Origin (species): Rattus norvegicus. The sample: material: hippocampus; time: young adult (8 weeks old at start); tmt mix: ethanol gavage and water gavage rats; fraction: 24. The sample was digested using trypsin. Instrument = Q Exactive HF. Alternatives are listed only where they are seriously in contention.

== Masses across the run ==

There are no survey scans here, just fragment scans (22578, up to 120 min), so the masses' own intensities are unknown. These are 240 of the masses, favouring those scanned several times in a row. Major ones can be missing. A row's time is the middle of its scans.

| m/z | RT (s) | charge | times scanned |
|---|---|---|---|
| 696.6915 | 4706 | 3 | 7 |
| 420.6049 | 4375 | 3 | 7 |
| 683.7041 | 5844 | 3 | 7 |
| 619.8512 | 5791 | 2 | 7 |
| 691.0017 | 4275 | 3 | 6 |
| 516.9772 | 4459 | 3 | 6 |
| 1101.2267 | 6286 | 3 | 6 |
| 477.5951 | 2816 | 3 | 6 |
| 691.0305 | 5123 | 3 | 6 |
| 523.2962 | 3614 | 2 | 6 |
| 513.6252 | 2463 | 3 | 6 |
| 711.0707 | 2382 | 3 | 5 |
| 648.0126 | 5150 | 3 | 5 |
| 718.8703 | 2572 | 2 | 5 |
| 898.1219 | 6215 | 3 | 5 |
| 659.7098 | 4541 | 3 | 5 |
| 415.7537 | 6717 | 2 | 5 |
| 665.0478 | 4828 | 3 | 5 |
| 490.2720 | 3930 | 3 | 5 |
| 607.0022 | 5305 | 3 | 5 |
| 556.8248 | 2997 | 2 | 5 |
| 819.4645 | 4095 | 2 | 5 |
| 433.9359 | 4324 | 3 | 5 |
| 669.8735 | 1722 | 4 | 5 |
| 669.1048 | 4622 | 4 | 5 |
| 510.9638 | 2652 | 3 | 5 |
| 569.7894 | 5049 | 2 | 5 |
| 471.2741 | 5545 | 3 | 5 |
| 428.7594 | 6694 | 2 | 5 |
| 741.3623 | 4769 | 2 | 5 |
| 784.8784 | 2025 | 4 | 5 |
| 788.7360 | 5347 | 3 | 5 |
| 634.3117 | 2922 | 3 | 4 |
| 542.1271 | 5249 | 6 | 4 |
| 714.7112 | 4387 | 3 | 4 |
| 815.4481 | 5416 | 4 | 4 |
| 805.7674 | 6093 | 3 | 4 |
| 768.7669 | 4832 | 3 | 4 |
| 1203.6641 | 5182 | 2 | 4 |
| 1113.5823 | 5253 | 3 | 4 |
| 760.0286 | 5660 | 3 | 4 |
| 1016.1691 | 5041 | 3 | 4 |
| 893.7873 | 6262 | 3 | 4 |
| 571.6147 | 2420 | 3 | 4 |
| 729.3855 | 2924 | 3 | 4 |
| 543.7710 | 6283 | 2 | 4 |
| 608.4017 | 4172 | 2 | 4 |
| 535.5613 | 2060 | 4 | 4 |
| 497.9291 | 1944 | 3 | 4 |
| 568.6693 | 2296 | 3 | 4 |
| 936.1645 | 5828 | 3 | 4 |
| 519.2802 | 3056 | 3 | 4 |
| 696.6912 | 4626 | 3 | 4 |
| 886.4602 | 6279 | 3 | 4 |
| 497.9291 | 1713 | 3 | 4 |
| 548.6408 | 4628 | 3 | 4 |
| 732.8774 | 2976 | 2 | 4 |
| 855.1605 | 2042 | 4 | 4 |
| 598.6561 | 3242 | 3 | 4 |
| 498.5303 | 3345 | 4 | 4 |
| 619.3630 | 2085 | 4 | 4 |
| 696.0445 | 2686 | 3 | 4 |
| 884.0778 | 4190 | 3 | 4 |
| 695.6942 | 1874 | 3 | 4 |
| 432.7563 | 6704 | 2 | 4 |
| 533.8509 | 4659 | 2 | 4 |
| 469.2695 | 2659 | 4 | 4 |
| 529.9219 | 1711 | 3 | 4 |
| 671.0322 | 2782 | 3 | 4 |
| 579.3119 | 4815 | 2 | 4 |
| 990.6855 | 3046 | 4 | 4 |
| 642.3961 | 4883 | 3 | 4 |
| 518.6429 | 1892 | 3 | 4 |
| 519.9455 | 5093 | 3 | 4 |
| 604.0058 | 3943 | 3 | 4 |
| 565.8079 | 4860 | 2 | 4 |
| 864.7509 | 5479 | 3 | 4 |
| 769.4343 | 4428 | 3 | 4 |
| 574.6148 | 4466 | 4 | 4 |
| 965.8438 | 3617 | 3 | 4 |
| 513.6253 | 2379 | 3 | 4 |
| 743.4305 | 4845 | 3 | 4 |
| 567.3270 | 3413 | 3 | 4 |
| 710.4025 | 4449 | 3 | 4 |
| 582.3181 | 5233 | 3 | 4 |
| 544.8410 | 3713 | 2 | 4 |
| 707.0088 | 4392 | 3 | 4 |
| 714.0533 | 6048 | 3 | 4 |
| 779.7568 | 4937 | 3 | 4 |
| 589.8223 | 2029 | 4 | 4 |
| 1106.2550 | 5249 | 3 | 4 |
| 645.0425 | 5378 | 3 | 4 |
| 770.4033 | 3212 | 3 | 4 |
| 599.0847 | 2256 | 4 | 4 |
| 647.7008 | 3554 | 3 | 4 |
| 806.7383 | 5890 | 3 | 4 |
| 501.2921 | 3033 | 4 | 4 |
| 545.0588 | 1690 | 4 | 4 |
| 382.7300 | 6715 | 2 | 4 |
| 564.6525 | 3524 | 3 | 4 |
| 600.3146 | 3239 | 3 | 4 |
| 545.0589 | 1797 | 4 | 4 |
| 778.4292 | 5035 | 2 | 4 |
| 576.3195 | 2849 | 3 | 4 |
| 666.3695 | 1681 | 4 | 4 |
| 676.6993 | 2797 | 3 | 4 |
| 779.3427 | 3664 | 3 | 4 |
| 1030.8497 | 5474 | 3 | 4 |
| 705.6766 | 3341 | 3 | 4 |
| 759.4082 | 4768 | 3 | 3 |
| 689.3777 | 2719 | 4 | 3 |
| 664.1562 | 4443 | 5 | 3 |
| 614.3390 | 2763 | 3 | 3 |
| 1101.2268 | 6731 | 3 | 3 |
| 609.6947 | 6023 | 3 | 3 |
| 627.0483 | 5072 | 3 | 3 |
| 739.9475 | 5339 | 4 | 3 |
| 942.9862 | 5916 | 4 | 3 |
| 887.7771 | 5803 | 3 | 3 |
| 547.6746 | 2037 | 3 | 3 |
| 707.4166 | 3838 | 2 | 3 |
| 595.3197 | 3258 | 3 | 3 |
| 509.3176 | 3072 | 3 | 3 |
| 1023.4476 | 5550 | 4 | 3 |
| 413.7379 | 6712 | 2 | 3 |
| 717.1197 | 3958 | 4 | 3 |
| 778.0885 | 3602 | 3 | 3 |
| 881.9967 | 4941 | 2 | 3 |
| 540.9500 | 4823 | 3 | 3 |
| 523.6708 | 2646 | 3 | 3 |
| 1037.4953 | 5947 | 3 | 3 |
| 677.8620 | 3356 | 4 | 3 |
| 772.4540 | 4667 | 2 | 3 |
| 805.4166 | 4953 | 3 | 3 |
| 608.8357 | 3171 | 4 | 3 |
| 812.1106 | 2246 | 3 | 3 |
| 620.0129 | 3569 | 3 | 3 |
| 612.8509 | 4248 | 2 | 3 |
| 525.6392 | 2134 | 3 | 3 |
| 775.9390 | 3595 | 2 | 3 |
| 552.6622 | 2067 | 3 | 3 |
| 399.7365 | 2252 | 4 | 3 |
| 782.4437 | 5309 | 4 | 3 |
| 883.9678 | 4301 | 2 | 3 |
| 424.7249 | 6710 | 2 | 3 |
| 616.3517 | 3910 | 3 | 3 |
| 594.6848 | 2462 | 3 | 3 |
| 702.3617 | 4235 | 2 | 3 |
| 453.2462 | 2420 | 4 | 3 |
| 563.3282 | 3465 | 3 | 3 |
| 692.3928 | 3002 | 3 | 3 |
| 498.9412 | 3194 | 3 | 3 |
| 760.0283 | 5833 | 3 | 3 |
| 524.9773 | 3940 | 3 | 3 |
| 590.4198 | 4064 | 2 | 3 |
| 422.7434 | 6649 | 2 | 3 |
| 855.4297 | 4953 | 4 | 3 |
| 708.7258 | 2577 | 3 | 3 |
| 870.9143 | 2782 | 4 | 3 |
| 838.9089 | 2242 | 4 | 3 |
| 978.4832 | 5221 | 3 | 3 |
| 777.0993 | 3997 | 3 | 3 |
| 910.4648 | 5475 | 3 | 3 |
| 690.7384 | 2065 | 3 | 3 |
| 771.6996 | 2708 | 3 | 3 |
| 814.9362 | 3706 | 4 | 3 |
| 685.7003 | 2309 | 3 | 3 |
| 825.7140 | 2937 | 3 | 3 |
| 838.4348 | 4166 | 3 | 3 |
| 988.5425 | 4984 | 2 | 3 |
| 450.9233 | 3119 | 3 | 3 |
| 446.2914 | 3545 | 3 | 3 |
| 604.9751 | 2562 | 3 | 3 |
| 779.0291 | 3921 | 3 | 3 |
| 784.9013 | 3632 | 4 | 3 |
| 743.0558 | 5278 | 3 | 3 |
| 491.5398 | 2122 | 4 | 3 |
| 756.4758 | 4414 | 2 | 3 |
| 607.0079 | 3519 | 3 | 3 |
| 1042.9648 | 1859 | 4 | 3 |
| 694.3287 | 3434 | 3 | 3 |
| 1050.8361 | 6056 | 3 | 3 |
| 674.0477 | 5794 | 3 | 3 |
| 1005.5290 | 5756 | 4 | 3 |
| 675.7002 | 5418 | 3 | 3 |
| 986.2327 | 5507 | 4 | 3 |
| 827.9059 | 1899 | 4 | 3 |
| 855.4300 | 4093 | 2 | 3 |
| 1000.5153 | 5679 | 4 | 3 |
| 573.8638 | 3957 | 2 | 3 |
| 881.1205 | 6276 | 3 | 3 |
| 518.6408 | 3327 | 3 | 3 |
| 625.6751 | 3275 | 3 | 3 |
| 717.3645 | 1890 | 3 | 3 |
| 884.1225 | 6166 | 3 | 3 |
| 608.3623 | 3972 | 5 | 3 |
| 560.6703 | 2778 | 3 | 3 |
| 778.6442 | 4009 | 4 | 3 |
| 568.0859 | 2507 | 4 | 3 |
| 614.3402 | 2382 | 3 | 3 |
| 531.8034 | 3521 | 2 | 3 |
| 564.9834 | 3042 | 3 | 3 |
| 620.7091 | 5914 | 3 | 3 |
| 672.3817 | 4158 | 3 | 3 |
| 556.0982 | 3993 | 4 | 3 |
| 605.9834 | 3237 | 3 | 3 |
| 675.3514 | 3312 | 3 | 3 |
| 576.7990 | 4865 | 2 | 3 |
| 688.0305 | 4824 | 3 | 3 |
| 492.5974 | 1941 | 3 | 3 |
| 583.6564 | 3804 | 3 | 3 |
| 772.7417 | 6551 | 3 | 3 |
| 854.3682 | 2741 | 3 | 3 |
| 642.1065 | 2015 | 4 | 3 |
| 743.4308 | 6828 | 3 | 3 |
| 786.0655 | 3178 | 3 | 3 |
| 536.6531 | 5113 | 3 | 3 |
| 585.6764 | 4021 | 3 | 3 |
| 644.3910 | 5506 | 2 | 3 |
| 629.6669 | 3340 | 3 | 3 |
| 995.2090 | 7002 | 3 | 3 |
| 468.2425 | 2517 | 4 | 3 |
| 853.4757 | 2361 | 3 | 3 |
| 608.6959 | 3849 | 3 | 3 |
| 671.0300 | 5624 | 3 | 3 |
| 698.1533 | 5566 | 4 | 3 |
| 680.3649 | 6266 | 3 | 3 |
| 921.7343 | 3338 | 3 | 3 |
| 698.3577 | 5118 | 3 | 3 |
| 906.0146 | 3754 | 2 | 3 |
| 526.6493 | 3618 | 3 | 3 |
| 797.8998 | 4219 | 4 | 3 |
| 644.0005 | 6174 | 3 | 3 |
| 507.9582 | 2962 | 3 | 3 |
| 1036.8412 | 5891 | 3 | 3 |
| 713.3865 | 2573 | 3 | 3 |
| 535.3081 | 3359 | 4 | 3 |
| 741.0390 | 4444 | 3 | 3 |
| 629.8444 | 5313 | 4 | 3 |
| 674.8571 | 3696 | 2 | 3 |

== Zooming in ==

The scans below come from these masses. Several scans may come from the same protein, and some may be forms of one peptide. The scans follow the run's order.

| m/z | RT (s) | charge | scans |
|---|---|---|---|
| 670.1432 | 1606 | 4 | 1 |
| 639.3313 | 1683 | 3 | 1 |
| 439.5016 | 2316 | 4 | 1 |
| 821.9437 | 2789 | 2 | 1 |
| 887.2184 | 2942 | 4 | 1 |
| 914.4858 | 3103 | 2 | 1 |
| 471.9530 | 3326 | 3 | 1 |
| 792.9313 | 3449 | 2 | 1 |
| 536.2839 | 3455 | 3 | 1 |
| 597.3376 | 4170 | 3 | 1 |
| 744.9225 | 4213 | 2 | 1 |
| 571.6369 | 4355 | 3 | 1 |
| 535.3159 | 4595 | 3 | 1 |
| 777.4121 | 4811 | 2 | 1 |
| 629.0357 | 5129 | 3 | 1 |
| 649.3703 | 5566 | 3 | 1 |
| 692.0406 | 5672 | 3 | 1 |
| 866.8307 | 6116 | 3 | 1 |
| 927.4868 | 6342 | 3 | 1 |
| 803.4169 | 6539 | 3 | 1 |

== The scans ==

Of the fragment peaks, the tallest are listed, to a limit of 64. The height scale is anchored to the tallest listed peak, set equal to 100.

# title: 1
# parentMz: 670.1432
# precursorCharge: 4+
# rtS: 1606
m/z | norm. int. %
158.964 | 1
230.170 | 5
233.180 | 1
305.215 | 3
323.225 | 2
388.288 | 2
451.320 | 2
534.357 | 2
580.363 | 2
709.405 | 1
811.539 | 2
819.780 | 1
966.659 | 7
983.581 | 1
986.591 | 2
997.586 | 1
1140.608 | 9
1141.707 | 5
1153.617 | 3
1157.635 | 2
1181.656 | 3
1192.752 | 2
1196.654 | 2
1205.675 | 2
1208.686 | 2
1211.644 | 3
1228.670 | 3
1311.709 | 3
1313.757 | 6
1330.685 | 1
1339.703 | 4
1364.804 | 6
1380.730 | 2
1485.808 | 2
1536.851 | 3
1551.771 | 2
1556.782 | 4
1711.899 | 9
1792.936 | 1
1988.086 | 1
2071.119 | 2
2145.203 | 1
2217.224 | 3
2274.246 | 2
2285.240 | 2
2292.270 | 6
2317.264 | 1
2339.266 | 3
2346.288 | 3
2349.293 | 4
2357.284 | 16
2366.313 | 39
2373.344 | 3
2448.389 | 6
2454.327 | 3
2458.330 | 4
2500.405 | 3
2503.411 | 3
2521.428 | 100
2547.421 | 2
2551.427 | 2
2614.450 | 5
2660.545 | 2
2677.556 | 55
Top hit: TK(tmtpro)K(tmtpro)PEGDGDK(tmtpro)EEK(tmtpro), 90%
Protein: Arsenite-resistance protein 2 (Srrt, A0A8I6AM26)
Annotated peaks: 305.215 [tag ion], 451.320 [y1], 534.357 [b2], 580.363 [y2], 709.405 [y3], 966.659 [b3], 1141.707 [y4], 1192.752 [b5], 1313.757 [y6], 1364.804 [b7], 1485.808 [y8], 1536.851 [b9], 1711.899 [y10], 2677.556 [p]

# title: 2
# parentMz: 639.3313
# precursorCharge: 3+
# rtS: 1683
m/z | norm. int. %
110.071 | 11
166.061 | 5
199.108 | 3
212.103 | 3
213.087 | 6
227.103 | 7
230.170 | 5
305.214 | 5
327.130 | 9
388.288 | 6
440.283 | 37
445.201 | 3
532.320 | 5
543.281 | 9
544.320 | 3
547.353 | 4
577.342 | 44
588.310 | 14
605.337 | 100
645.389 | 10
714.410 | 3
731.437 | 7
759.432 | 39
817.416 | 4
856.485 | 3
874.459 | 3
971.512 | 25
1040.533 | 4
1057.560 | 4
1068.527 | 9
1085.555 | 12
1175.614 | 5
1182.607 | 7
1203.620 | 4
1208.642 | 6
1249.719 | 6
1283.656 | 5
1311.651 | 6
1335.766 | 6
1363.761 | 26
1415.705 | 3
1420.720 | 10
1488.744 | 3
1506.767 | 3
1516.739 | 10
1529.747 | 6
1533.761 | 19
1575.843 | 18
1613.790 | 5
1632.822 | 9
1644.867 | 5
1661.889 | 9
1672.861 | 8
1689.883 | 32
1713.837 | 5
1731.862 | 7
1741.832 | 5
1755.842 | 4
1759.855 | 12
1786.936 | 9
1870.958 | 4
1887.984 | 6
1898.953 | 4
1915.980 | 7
Top hit: unidentified

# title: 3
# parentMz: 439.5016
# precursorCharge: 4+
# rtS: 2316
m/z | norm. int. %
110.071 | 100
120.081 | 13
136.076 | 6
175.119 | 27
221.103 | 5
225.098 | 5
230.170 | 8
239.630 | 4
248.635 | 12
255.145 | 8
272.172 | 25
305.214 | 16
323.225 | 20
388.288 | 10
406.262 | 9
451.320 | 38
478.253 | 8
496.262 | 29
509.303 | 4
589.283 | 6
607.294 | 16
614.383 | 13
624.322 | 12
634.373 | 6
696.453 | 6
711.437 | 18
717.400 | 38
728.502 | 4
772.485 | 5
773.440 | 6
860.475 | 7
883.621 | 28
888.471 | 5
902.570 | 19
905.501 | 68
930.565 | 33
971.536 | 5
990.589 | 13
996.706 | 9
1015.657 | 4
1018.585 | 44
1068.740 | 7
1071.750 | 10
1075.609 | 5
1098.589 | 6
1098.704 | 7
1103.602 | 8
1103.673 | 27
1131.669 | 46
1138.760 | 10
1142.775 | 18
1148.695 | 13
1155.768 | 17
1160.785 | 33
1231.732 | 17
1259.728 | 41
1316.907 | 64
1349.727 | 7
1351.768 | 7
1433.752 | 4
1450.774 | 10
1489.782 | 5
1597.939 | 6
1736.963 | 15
Top hit: (tmtpro)-TLDRDLLQHSPR, 99%
Protein: RCG29987 (Lrtm2, A6IL81)
Annotated peaks: 110.071 [imm H], 175.119 [y1], 225.098 [internal HS], 239.630 [y4-H2O++], 248.635 [y4++], 255.145 [y2-NH3], 272.172 [y2], 305.214 [tag ion], 406.262 [b1], 478.253 [y4-H2O], 496.262 [y4], 607.294 [y5-NH3], 624.322 [y5], 634.373 [b3], 773.440 [b4-NH3], 888.471 [b5-NH3], 905.501 [b5], 990.589 [a6], 1018.585 [b6], 1103.602 [y9-H2O], 1103.673 [a7], 1131.669 [b7], 1231.732 [a8], 1259.728 [b8], 1349.727 [y11]

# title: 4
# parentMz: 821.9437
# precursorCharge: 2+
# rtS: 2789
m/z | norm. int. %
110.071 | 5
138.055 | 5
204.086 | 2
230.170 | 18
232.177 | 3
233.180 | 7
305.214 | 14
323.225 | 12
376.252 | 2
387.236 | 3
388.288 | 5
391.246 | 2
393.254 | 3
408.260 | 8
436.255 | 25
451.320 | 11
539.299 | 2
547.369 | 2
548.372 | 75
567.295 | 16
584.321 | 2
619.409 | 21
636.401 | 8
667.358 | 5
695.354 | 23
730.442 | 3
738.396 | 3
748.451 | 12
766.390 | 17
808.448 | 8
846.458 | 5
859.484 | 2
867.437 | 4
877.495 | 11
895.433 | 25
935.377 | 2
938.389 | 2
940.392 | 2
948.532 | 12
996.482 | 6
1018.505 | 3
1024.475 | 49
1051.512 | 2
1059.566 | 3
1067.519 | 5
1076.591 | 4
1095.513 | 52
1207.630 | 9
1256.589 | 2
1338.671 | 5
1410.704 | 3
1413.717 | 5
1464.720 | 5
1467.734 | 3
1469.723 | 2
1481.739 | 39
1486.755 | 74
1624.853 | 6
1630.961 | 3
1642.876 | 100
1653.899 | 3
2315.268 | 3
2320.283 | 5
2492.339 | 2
Top hit: (tmtpro)-MMQAEEAPK(tmtpro), 99%
Protein: Calcium-transporting ATPase type 2C member 1 (Atp2c1, Q64566)
Annotated peaks: 305.214 [tag ion], 408.260 [a1], 436.255 [b1], 451.320 [y1], 539.299 [a2], 548.372 [y2], 567.295 [b2], 619.409 [y3], 667.358 [a3], 695.354 [b3], 730.442 [y4-H2O], 738.396 [a4], 748.451 [y4], 766.390 [b4], 859.484 [y5-H2O], 867.437 [a5], 877.495 [y5], 895.433 [b5], 948.532 [y6], 996.482 [a6], 1024.475 [b6], 1059.566 [y7-NH3], 1067.519 [a7], 1076.591 [y7], 1095.513 [b7], 1207.630 [y8], 1642.876 [p]

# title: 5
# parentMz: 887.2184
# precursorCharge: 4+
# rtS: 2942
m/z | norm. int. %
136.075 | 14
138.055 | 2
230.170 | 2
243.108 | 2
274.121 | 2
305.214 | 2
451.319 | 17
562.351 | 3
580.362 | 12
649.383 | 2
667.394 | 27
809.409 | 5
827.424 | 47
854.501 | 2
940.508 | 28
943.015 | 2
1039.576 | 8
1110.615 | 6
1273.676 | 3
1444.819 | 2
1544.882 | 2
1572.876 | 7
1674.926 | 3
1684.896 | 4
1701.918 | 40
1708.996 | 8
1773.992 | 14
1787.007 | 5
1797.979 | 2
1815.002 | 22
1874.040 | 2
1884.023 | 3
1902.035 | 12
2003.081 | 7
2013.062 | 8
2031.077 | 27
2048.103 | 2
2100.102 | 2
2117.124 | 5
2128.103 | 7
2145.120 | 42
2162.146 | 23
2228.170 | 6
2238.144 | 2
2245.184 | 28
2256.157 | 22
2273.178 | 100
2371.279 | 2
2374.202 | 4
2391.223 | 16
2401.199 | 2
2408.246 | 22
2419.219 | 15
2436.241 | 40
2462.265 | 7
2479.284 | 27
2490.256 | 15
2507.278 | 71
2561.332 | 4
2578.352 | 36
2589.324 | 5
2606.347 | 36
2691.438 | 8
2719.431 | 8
Top hit: (tmtpro)-RRPVSVSPSSSQEISENQYAVIC(cam)SEK(tmtpro), 99%
Protein: Syntaxin-binding protein 5 (Stxbp5, Q9WU70)
Annotated peaks: 136.075 [imm Y], 243.108 [internal NQ], 274.121 [internal IC(cam)], 305.214 [tag ion], 451.319 [y1], 562.351 [y2-H2O], 580.362 [y2], 649.383 [y3-H2O], 667.394 [y3], 809.409 [y4-H2O], 827.424 [y4], 940.508 [y5], 943.015 [b15-NH3++], 1039.576 [y6], 1110.615 [y7], 1273.676 [y8], 1444.819 [b11], 1544.882 [a12], 1572.876 [b12], 1684.896 [b13-NH3], 1701.918 [b13], 1787.007 [a14], 1797.979 [b14-NH3], 1815.002 [b14], 1874.040 [a15], 1884.023 [b15-H2O], 1902.035 [b15], 2003.081 [a16], 2013.062 [b16-H2O], 2031.077 [b16], 2117.124 [a17], 2128.103 [b17-NH3], 2145.120 [b17], 2245.184 [a18], 2256.157 [b18-NH3], 2273.178 [b18], 2408.246 [a19], 2419.219 [b19-NH3], 2436.241 [b19], 2479.284 [a20], 2490.256 [b20-NH3], 2507.278 [b20], 2578.352 [a21], 2589.324 [b21-NH3], 2606.347 [b21], 2691.438 [a22], 2719.431 [b22]

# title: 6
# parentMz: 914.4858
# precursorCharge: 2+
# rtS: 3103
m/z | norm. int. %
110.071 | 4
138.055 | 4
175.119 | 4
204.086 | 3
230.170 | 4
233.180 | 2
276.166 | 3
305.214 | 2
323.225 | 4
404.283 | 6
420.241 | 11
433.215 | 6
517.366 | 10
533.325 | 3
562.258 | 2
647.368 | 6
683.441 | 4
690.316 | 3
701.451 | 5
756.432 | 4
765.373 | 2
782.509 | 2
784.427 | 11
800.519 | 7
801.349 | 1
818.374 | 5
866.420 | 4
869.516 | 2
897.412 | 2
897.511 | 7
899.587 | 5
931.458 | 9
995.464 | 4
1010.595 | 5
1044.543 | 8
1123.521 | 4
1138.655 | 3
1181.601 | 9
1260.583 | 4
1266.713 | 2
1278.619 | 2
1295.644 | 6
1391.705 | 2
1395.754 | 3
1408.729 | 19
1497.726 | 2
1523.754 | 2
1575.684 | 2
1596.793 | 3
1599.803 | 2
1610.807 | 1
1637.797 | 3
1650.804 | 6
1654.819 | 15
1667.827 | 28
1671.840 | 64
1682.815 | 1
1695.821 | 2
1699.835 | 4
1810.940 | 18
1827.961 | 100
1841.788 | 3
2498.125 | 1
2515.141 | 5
Top hit: (tmtpro)-DLNHLLQQESGNR, 99%
Protein: ERC protein 2 (Erc2, Q8K3M6)
Annotated peaks: 110.071 [imm H], 175.119 [y1], 305.214 [tag ion], 420.241 [b1], 433.215 [y4], 533.325 [b2], 562.258 [y5], 647.368 [b3], 690.316 [y6], 756.432 [a4], 784.427 [b4], 801.349 [y7-NH3], 818.374 [y7], 869.516 [a5], 897.511 [b5], 931.458 [y8], 1010.595 [b6], 1044.543 [y9], 1138.655 [b7], 1181.601 [y10], 1266.713 [b8], 1278.619 [y11-NH3], 1295.644 [y11], 1391.705 [y12-NH3], 1395.754 [b9], 1408.729 [y12], 1827.961 [p]

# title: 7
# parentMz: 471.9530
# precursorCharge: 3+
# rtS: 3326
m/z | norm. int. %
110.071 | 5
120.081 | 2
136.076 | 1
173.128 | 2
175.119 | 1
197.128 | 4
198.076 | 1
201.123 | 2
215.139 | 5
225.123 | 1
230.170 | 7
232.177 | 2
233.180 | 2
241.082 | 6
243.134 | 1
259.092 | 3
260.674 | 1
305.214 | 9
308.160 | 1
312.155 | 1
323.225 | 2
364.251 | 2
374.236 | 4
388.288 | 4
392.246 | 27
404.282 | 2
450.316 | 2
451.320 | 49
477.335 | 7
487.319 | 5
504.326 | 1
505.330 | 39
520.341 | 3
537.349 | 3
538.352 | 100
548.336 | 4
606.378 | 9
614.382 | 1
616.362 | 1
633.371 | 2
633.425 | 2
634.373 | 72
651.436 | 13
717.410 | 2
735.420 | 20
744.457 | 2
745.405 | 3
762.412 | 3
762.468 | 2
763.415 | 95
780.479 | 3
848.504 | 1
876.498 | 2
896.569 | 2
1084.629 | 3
Top hit: (tmtpro)-SLEELSK(tmtpro), 99%
Protein: Calcium-transporting ATPase type 2C member 1 (Atp2c1, Q64566)
Annotated peaks: 173.128 [internal LS-CO], 201.123 [internal LS], 215.139 [internal LE-CO], 225.123 [internal LE-H2O], 241.082 [internal EE-H2O], 243.134 [internal LE], 259.092 [internal EE], 260.674 [y2-H2O++], 305.214 [tag ion], 364.251 [a1], 392.246 [b1], 451.320 [y1], 477.335 [a2], 487.319 [b2-H2O], 505.330 [b2], 520.341 [y2-H2O], 538.352 [y2], 606.378 [a3], 616.362 [b3-H2O], 633.425 [y3-H2O], 634.373 [b3], 651.436 [y3], 735.420 [a4], 745.405 [b4-H2O], 762.468 [y4-H2O], 763.415 [b4], 780.479 [y4], 848.504 [a5], 876.498 [b5]

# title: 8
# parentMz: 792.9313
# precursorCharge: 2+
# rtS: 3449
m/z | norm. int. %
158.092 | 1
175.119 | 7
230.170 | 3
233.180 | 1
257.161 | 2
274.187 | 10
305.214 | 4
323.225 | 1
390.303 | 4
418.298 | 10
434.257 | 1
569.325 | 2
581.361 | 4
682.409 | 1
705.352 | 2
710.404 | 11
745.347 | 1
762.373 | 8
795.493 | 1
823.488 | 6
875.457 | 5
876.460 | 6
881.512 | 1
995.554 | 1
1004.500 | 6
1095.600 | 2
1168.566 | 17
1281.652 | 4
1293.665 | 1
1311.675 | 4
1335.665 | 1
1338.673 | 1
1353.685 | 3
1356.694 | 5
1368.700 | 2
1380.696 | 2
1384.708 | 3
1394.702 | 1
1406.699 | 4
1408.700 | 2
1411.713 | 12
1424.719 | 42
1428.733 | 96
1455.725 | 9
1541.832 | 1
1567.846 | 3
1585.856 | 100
Top hit: (tmtpro)-LYEIGGGTSEVR, 99%
Protein: Isovaleryl-CoA dehydrogenase, mitochondrial (Ivd, P12007)
Annotated peaks: 158.092 [y1-NH3], 175.119 [y1], 257.161 [y2-NH3], 274.187 [y2], 305.214 [tag ion], 390.303 [a1], 418.298 [b1], 581.361 [b2], 682.409 [a3], 705.352 [y7], 710.404 [b3], 745.347 [y8-NH3], 762.373 [y8], 795.493 [a4], 823.488 [b4], 875.457 [y9], 1004.500 [y10], 1095.600 [b8], 1293.665 [b10-H2O], 1311.675 [b10]

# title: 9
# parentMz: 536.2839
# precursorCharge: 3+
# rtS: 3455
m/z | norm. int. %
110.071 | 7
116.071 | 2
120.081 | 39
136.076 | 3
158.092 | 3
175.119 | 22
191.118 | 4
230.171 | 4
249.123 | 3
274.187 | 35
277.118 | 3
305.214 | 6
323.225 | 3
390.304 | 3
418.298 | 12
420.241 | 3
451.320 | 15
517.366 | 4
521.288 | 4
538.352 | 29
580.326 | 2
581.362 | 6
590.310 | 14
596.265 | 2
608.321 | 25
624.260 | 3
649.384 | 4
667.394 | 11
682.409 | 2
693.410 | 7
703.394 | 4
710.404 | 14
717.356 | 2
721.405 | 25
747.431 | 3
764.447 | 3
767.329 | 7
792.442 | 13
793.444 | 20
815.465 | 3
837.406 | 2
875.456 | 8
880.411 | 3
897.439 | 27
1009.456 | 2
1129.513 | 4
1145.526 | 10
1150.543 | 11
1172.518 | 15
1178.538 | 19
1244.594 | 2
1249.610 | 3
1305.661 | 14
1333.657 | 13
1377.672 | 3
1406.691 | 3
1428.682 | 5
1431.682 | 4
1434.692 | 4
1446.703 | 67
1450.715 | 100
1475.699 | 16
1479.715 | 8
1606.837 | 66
Top hit: (tmtpro)-LYEIGGGTSEVR + a sodium ion in place of a proton (+21.982 Da) (site open), 40%
Protein: Isovaleryl-CoA dehydrogenase, mitochondrial (Ivd, P12007), if the peptide is right
Annotated peaks: 136.076 [imm Y], 158.092 [y1-NH3], 175.119 [y1], 274.187 [y2], 305.214 [tag ion], 390.304 [a1], 418.298 [b1], 581.362 [b2], 596.265 [y5-NH3], 682.409 [a3], 710.404 [b3], 767.329 [y8-NH3], 880.411 [y9-NH3], 897.439 [y9], 1009.456 [y10-NH3], 1172.518 [y11-NH3], 1305.661 [a10], 1333.657 [b10], 1606.837 [p]

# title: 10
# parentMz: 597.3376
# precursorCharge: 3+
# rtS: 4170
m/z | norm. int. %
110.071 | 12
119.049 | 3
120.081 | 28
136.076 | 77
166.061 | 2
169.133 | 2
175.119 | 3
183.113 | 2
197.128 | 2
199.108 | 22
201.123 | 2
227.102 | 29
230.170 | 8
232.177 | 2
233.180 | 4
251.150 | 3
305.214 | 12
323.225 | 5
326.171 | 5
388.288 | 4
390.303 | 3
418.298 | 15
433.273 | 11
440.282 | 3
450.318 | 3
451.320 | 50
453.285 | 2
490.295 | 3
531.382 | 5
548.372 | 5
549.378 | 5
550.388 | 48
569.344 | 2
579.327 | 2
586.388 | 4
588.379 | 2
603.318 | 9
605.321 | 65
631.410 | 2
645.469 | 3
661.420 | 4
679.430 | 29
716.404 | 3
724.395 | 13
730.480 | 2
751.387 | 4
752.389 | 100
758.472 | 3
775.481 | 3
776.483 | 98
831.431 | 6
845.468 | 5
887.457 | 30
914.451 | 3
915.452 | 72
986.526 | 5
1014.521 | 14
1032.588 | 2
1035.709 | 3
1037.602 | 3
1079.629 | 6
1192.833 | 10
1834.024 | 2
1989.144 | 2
Top hit: (tmtpro)-QGDFYVPEVK(tmtpro), 99%
Protein: Testis expressed 264 (Tex264, A6I2V0)
Annotated peaks: 120.081 [imm F], 136.076 [imm Y], 169.133 [internal VP-CO], 197.128 [internal VP], 199.108 [internal PE-CO], 227.102 [internal PE], 305.214 [tag ion], 326.171 [internal VPE], 433.273 [b1], 451.320 [y1], 490.295 [b2], 550.388 [y2], 605.321 [b3], 661.420 [y3-H2O], 679.430 [y3], 724.395 [a4], 752.389 [b4], 758.472 [y4-H2O], 776.483 [y4], 887.457 [a5], 915.452 [b5], 986.526 [a6], 1014.521 [b6]

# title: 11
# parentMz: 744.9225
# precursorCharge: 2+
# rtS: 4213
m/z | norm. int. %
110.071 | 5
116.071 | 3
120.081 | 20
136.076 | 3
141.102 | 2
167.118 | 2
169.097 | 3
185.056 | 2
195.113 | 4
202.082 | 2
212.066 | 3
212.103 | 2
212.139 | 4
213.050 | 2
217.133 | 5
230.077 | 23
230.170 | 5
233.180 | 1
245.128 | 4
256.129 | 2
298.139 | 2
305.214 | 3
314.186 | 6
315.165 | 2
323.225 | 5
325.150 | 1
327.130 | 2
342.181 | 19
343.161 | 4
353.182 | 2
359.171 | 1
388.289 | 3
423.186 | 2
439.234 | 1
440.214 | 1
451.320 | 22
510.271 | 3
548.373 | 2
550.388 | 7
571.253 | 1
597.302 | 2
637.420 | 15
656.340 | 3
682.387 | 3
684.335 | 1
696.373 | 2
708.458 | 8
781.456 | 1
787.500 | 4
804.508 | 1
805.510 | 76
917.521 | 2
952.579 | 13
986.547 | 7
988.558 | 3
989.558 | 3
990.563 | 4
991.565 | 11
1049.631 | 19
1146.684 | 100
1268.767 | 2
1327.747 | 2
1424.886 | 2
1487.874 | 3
Top hit: DNLPPFPASVK(tmtpro), 99%
Protein: Gephyrin (Gphn, Q03555)
Annotated peaks: 120.081 [imm F], 141.102 [internal PA-CO], 167.118 [internal PP-CO], 169.097 [internal PA], 195.113 [internal PP], 202.082 [a2], 212.066 [b2-H2O], 213.050 [b2-NH3], 217.133 [internal PF-CO], 230.077 [b2], 245.128 [internal PF], 256.129 [internal PAS], 305.214 [tag ion], 315.165 [a3], 325.150 [b3-H2O], 342.181 [internal PPF], 343.161 [b3], 423.186 [b4-NH3], 439.234 [internal PPFP], 440.214 [b4], 451.320 [y1], 510.271 [internal PPFPA], 550.388 [y2], 597.302 [internal PPFPAS], 637.420 [y3], 656.340 [a6], 684.335 [b6], 708.458 [y4], 787.500 [y5-H2O], 805.510 [y5], 952.579 [y6], 1049.631 [y7], 1146.684 [y8]

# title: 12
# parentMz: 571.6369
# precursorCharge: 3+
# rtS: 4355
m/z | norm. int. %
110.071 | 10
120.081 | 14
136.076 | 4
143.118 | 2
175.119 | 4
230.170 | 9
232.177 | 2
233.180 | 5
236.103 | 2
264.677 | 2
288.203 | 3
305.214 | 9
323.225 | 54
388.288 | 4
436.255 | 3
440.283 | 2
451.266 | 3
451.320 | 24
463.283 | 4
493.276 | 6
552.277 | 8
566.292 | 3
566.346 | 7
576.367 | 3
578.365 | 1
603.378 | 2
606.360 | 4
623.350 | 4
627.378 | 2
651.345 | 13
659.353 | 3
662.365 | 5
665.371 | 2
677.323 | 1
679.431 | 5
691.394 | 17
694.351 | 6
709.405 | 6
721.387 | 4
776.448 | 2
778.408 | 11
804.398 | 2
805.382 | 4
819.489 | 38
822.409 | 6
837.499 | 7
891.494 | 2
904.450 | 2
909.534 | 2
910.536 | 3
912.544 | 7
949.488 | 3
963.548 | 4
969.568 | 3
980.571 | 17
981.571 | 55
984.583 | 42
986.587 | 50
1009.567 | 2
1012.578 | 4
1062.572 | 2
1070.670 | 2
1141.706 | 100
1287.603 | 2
Top hit: (tmtpro)-MGLDGLQQDYIR, 90%
Protein: Calcium-transporting ATPase type 2C member 1 (Atp2c1, Q64566)
Annotated peaks: 136.076 [imm Y], 175.119 [y1], 288.203 [y2], 305.214 [tag ion], 436.255 [b1], 451.266 [y3], 493.276 [b2], 566.292 [y4], 578.365 [a3], 606.360 [b3], 677.323 [y5-NH3], 694.351 [y5], 721.387 [b4], 778.408 [b5], 804.398 [y6-H2O], 805.382 [y6-NH3], 822.409 [y6], 891.494 [b6]

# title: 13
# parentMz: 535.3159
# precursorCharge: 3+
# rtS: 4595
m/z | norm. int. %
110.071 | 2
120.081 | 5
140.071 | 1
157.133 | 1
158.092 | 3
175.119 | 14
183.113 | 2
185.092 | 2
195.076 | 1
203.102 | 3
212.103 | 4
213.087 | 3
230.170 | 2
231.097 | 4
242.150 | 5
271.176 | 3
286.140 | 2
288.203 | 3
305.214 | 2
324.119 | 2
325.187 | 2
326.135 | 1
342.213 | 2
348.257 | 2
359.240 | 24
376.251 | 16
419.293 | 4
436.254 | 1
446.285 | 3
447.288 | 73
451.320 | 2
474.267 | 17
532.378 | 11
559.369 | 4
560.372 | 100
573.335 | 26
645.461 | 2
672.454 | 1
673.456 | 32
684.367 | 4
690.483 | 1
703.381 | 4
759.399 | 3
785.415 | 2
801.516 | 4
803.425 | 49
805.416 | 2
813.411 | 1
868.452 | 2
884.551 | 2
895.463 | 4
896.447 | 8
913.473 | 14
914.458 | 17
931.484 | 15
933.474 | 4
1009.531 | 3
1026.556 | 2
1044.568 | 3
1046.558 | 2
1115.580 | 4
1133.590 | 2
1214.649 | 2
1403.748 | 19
Top hit: (tmtpro)-AAILQTEVDALR, 99%
Protein: ERC protein 2 (Erc2, Q8K3M6) (or a close relative)
Annotated peaks: 158.092 [y1-NH3], 175.119 [y1], 203.102 [internal TE-CO], 213.087 [internal TE-H2O], 231.097 [internal TE], 242.150 [internal LQ], 271.176 [y2-NH3], 286.140 [internal VDA], 288.203 [y2], 305.214 [tag ion], 342.213 [y3-NH3], 348.257 [a1], 359.240 [y3], 376.251 [b1], 419.293 [a2], 447.288 [b2], 474.267 [y4], 532.378 [a3], 560.372 [b3], 573.335 [y5], 645.461 [a4], 673.456 [b4], 684.367 [y6-H2O], 785.415 [y7-H2O], 801.516 [b5], 803.425 [y7], 884.551 [b6-H2O], 913.473 [y8-H2O], 914.458 [y8-NH3], 931.484 [y8], 1026.556 [y9-H2O], 1044.568 [y9]

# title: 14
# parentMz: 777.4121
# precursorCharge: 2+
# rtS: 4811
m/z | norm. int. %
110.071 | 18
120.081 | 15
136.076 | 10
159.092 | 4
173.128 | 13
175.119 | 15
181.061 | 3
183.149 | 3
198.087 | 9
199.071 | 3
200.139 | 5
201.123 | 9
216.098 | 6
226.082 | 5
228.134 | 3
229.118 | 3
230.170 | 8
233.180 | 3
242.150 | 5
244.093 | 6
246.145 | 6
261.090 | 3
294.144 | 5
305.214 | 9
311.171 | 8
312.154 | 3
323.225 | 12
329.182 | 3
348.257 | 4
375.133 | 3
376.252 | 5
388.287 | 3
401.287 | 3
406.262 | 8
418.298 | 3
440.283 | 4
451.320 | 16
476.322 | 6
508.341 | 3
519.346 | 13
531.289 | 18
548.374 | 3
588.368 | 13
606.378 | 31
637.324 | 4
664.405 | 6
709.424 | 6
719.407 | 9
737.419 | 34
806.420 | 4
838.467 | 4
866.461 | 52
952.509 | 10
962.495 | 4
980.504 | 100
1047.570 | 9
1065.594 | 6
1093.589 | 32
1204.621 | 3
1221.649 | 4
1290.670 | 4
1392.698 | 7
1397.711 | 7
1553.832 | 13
Top hit: (tmtpro)-TLSMENIQSLN, 99%
Protein: ERC protein 2 (Erc2, Q8K3M6) (or a close relative)
Annotated peaks: 173.128 [internal LS-CO], 198.087 [internal QS-H2O], 201.123 [internal LS], 216.098 [internal QS], 226.082 [internal EN-H2O], 228.134 [y2-H2O], 229.118 [y2-NH3], 242.150 [internal IQ], 244.093 [internal EN], 246.145 [y2], 261.090 [internal ME], 305.214 [tag ion], 311.171 [internal IQS-H2O], 329.182 [internal IQS], 375.133 [internal MEN], 406.262 [b1], 519.346 [b2], 588.368 [b3-H2O], 606.378 [b3], 709.424 [a4], 719.407 [b4-H2O], 737.419 [b4], 838.467 [a5], 866.461 [b5], 952.509 [a6], 962.495 [b6-H2O], 980.504 [b6], 1065.594 [a7], 1093.589 [b7], 1204.621 [b8-NH3], 1221.649 [b8], 1290.670 [b9-H2O]

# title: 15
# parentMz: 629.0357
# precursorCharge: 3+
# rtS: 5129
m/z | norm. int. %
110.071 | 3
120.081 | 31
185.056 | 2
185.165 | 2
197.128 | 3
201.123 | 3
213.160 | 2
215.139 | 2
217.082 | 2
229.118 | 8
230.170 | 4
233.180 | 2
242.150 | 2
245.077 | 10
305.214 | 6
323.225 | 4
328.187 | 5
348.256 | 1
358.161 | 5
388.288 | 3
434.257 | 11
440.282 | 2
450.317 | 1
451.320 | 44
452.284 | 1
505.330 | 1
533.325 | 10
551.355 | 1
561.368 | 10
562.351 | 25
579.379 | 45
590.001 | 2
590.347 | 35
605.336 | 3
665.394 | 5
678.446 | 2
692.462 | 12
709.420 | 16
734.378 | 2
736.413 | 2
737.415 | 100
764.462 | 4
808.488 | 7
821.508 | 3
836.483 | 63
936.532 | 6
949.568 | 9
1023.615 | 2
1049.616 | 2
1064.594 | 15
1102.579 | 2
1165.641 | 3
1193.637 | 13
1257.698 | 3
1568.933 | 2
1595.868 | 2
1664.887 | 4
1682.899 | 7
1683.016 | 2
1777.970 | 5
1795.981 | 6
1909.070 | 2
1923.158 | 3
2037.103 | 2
Top hit: (tmtpro)-EVGFVLDEIQK(tmtpro), 99%
Protein: Attractin-like protein 1 (Atrnl1, A0A8I5Y1Z3)
Annotated peaks: 120.081 [imm F], 185.165 [internal VL-CO], 201.123 [internal LD-CO], 213.160 [internal VL], 217.082 [internal DE-CO], 229.118 [internal LD], 242.150 [internal IQ], 245.077 [internal DE], 305.214 [tag ion], 328.187 [internal VLD], 358.161 [internal LDE], 434.257 [b1], 451.320 [y1], 505.330 [a2], 533.325 [b2], 561.368 [y2-H2O], 562.351 [a3], 579.379 [y2], 590.347 [b3], 692.462 [y3], 709.420 [a4], 737.415 [b4], 808.488 [a5], 821.508 [y4], 836.483 [b5], 936.532 [y5], 949.568 [b6], 1049.616 [y6], 1064.594 [b7], 1165.641 [a8], 1193.637 [b8]

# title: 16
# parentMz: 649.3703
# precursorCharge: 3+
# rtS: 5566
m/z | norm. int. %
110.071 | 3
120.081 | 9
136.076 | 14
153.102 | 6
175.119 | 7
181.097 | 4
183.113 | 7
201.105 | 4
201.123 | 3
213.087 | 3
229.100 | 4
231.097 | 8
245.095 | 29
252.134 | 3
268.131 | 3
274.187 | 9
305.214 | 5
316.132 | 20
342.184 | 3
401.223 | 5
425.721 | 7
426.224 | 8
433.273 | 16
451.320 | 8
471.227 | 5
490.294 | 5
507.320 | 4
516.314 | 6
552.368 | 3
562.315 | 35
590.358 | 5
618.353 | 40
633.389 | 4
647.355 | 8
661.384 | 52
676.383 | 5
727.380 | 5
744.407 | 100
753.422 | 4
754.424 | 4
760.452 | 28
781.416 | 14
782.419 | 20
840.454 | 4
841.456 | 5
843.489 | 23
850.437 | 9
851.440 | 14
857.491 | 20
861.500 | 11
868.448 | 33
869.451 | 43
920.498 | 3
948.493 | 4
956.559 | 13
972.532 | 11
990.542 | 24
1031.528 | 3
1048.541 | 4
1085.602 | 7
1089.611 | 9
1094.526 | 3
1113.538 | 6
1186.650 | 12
Top hit: (tmtpro)-QEVVTEVIPMLEVR, 99%
Protein: Syntaxin-binding protein 5 (Stxbp5, Q9WU70)
Annotated peaks: 175.119 [y1], 183.113 [internal VT-H2O], 201.105 [internal PM-CO], 201.123 [internal VT], 213.087 [internal TE-H2O], 229.100 [internal PM], 231.097 [internal TE], 274.187 [y2], 305.214 [tag ion], 342.184 [internal IPM], 433.273 [b1], 471.227 [internal PMLE], 516.314 [y4], 562.315 [b2], 633.389 [a3], 647.355 [y5], 661.384 [b3], 727.380 [y6-NH3], 744.407 [y6], 760.452 [b4], 843.489 [b5-H2O], 857.491 [y7], 861.500 [b5], 956.559 [y8], 972.532 [b6-H2O], 990.542 [b6], 1085.602 [y9], 1089.611 [b7], 1186.650 [y10]

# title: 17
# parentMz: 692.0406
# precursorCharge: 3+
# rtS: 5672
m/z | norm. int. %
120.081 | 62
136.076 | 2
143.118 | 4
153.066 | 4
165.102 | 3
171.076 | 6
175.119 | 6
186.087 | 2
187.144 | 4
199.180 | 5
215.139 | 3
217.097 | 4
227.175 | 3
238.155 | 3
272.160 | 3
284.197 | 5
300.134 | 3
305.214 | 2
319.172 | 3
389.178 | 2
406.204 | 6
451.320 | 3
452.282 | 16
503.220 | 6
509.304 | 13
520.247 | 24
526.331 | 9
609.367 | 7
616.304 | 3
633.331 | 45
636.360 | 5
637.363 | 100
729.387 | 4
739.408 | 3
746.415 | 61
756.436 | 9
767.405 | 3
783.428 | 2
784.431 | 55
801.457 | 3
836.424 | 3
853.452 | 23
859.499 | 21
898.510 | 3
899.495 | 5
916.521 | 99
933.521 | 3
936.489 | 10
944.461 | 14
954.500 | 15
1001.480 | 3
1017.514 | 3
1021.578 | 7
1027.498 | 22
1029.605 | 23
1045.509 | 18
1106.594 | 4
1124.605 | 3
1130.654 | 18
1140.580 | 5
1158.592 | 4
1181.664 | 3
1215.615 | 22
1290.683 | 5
Top hit: (tmtpro)-FGQFC(cam)TLGILINSGSR, 99%
Protein: Mitochondrial-processing peptidase subunit alpha (Pmpca, P20069)
Annotated peaks: 120.081 [imm F], 175.119 [y1], 186.087 [internal GQ], 187.144 [internal TL-CO], 199.180 [internal IL-CO], 215.139 [internal TL], 227.175 [internal IL], 272.160 [internal TLG], 284.197 [internal LGI], 305.214 [tag ion], 319.172 [y3], 389.178 [y4-NH3], 406.204 [y4], 452.282 [b1], 503.220 [y5-NH3], 509.304 [b2], 520.247 [y5], 609.367 [a3], 616.304 [y6-NH3], 633.331 [y6], 637.363 [b3], 729.387 [y7-NH3], 746.415 [y7], 756.436 [a4], 767.405 [b4-NH3], 784.431 [b4], 859.499 [y8], 898.510 [y9-H2O], 899.495 [y9-NH3], 916.521 [y9], 944.461 [b5], 1017.514 [a6], 1027.498 [b6-H2O], 1029.605 [y10], 1045.509 [b6], 1130.654 [y11], 1140.580 [b7-H2O], 1158.592 [b7], 1215.615 [b8], 1290.683 [y12]

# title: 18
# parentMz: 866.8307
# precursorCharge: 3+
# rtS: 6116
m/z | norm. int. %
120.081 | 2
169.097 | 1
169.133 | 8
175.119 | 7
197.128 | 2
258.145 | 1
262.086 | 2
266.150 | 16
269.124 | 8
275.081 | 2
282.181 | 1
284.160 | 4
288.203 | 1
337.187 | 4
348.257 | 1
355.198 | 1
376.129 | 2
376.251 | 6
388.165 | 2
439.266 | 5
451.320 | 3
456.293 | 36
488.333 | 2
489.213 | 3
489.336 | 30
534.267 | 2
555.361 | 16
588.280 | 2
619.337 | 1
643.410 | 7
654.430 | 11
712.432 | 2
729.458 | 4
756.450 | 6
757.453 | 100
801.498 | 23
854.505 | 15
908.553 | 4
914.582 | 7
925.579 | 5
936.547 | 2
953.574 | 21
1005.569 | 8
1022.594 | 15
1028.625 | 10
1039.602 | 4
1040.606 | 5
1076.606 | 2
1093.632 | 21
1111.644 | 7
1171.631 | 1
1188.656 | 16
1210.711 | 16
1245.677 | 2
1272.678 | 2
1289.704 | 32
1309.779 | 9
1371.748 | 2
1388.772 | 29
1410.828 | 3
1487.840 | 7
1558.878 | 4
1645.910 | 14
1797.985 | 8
Top hit: (tmtpro)-ALPGNPVSAVVTC(cam)NLFVVPALR, 99%
Protein: Gephyrin (Gphn, Q03555)
Annotated peaks: 120.081 [imm F], 169.097 [internal PA], 169.133 [internal PV-CO], 175.119 [y1], 197.128 [internal PV], 258.145 [internal VSA], 262.086 [internal TC(cam)], 266.150 [internal PVS-H2O], 269.124 [internal PGN], 275.081 [internal C(cam)N], 282.181 [internal PAL], 284.160 [internal PVS], 288.203 [y2], 348.257 [a1], 355.198 [internal PVSA], 376.129 [internal TC(cam)N], 376.251 [b1], 388.165 [internal C(cam)NL], 439.266 [y4-NH3], 456.293 [y4], 489.213 [internal TC(cam)NL], 489.336 [b2], 555.361 [y5], 643.410 [b4], 654.430 [y6], 729.458 [a5], 757.453 [b5], 801.498 [y7], 854.505 [b6], 914.582 [y8], 925.579 [a7], 936.547 [b7-NH3], 953.574 [b7], 1022.594 [b8-H2O], 1028.625 [y9], 1040.606 [b8], 1093.632 [b9-H2O], 1111.644 [b9], 1171.631 [y10-NH3], 1188.656 [y10], 1210.711 [b10], 1272.678 [y11-NH3], 1289.704 [y11], 1309.779 [b11], 1371.748 [y12-NH3], 1388.772 [y12], 1410.828 [b12], 1487.840 [y13], 1558.878 [y14], 1645.910 [y15], 1797.985 [b15]

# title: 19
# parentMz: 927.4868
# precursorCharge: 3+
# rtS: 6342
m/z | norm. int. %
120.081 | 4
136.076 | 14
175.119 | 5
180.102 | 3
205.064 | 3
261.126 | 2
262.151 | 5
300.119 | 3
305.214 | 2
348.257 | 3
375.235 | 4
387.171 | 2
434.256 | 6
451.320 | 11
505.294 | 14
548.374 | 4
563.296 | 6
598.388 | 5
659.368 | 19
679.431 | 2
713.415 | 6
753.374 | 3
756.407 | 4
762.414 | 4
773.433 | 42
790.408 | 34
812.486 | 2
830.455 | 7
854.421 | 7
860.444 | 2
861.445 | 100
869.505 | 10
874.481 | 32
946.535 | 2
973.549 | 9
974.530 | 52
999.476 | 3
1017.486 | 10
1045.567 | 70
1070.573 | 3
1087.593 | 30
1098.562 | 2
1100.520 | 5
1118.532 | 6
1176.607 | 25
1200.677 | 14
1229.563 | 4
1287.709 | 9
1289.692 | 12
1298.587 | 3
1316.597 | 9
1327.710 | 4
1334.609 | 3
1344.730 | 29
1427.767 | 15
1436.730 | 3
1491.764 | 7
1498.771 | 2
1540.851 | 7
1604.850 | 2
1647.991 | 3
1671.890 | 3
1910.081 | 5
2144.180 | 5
Top hit: (tmtpro)-EAPGMALAMLM(ox)GSLNVTPLGMLSR, 99%
Protein: Gephyrin (Gphn, Q03555)
Annotated peaks: 175.119 [y1], 205.064 [internal M(ox)G], 261.126 [internal LM(ox)], 262.151 [y2], 305.214 [tag ion], 375.235 [y3], 434.256 [b1], 505.294 [b2], 563.296 [y5], 659.368 [b4], 756.407 [y7-NH3], 762.414 [a5], 773.433 [y7], 790.408 [b5], 861.445 [b6], 874.481 [y8], 946.535 [a7], 973.549 [y9], 974.530 [b7], 1045.567 [b8], 1070.573 [y10-NH3], 1087.593 [y10], 1176.607 [b9], 1200.677 [y11], 1287.709 [y12], 1289.692 [b10], 1327.710 [y13-NH3], 1344.730 [y13], 1427.767 [y14-CH4SO], 1436.730 [b11], 1491.764 [y14], 1540.851 [y15-CH4SO], 1604.850 [y15], 1671.890 [y16-CH4SO]

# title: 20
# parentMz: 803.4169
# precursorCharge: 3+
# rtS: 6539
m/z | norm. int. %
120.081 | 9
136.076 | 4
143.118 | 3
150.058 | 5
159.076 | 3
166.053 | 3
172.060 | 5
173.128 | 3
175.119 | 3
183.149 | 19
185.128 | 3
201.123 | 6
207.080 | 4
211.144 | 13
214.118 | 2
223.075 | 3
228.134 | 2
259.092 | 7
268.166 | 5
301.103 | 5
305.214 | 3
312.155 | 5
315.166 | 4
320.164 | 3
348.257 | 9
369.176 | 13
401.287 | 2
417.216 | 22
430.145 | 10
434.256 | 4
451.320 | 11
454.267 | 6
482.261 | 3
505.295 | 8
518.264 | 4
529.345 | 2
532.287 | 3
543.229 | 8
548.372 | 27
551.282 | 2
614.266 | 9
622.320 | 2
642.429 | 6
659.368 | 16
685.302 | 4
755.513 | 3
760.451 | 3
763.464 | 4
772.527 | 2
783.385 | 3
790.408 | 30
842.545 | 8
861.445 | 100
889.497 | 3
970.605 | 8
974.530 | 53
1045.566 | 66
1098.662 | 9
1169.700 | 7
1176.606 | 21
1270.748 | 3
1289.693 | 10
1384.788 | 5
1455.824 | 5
Against scan 19, the neutral mass is about 372.21 Da lighter. Shared peaks include that scan's b2, b4, b5, b6, b7, b8, b9 and b10.
Top hit: (tmtpro)-EAPGMALAMLMGSLNVTPLGM, 99%
Protein: Gephyrin (Gphn, Q03555)
Annotated peaks: 150.058 [y1], 173.128 [internal SL-CO], 183.149 [internal PL-CO], 185.128 [internal AL], 201.123 [internal SL], 207.080 [y2], 211.144 [internal PL], 214.118 [internal NV], 228.134 [internal LN], 268.166 [internal PLG], 305.214 [tag ion], 315.166 [internal SLN], 320.164 [y3], 417.216 [y4], 434.256 [b1], 505.295 [b2], 518.264 [y5], 659.368 [b4], 790.408 [b5], 861.445 [b6], 974.530 [b7], 1045.566 [b8], 1176.606 [b9], 1289.693 [b10]

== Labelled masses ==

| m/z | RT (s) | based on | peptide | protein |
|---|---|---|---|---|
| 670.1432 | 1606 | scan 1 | TK(tmtpro)K(tmtpro)PEGDGDK(tmtpro)EEK(tmtpro) | Srrt |
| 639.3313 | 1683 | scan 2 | unknown | - |
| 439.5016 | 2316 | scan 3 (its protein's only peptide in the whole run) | (tmtpro)-TLDRDLLQHSPR | Lrtm2 (rests on one peptide) |
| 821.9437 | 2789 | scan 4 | (tmtpro)-MMQAEEAPK(tmtpro) | Atp2c1 |
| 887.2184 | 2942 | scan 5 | (tmtpro)-RRPVSVSPSSSQEISENQYAVIC(cam)SEK(tmtpro) | Stxbp5 |
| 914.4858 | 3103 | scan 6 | (tmtpro)-DLNHLLQQESGNR | Erc2 |
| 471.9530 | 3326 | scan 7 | (tmtpro)-SLEELSK(tmtpro) | Atp2c1 |
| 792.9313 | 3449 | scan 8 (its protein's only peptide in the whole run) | (tmtpro)-LYEIGGGTSEVR | Ivd (rests on one peptide) |
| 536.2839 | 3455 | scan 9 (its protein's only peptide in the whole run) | (tmtpro)-LYEIGGGTSEVR and a sodium ion in place of a proton (+21.982 Da), position not fixed by the fragments (only a guess) | Ivd, if the peptide is right (rests on one peptide) |
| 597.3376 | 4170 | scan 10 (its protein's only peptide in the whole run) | (tmtpro)-QGDFYVPEVK(tmtpro) | Tex264 (rests on one peptide) |
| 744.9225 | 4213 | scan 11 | DNLPPFPASVK(tmtpro) | Gphn |
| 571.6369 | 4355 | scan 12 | (tmtpro)-MGLDGLQQDYIR | Atp2c1 |
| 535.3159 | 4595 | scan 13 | (tmtpro)-AAILQTEVDALR | Erc2 (or a close relative) |
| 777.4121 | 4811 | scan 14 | (tmtpro)-TLSMENIQSLN | Erc2 (or a close relative) |
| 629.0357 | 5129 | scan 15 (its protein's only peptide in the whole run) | (tmtpro)-EVGFVLDEIQK(tmtpro) | Atrnl1 (rests on one peptide) |
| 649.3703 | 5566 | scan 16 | (tmtpro)-QEVVTEVIPMLEVR | Stxbp5 |
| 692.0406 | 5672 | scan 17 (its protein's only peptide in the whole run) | (tmtpro)-FGQFC(cam)TLGILINSGSR | Pmpca (rests on one peptide) |
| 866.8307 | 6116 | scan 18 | (tmtpro)-ALPGNPVSAVVTC(cam)NLFVVPALR | Gphn |
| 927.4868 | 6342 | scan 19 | (tmtpro)-EAPGMALAMLM(ox)GSLNVTPLGMLSR | Gphn |
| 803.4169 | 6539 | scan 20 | (tmtpro)-EAPGMALAMLMGSLNVTPLGM | Gphn |

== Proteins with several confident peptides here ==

- Scans 4, 7 and 12: 3 peptides of Calcium-transporting ATPase type 2C member 1 (Atp2c1, Q64566). These scans cover residues 127-133, 247-255 and 437-448 of its 919 residues.
- Scans 5 and 16: 2 peptides of Syntaxin-binding protein 5 (Stxbp5, Q9WU70). These scans cover residues 534-547 and 897-922 of its 1152 residues.
- Scans 6, 13 and 14: 3 peptides of ERC protein 2 (Erc2, Q8K3M6). These scans cover residues 43-53, 237-249 and 485-496 of its 957 residues. 2 of the peptides could also come from a close relative.
- Scans 11, 18, 19 and 20: 4 peptides of Gephyrin (Gphn, Q03555). These scans cover residues 120-143, 395-405 and 655-676 of its 768 residues.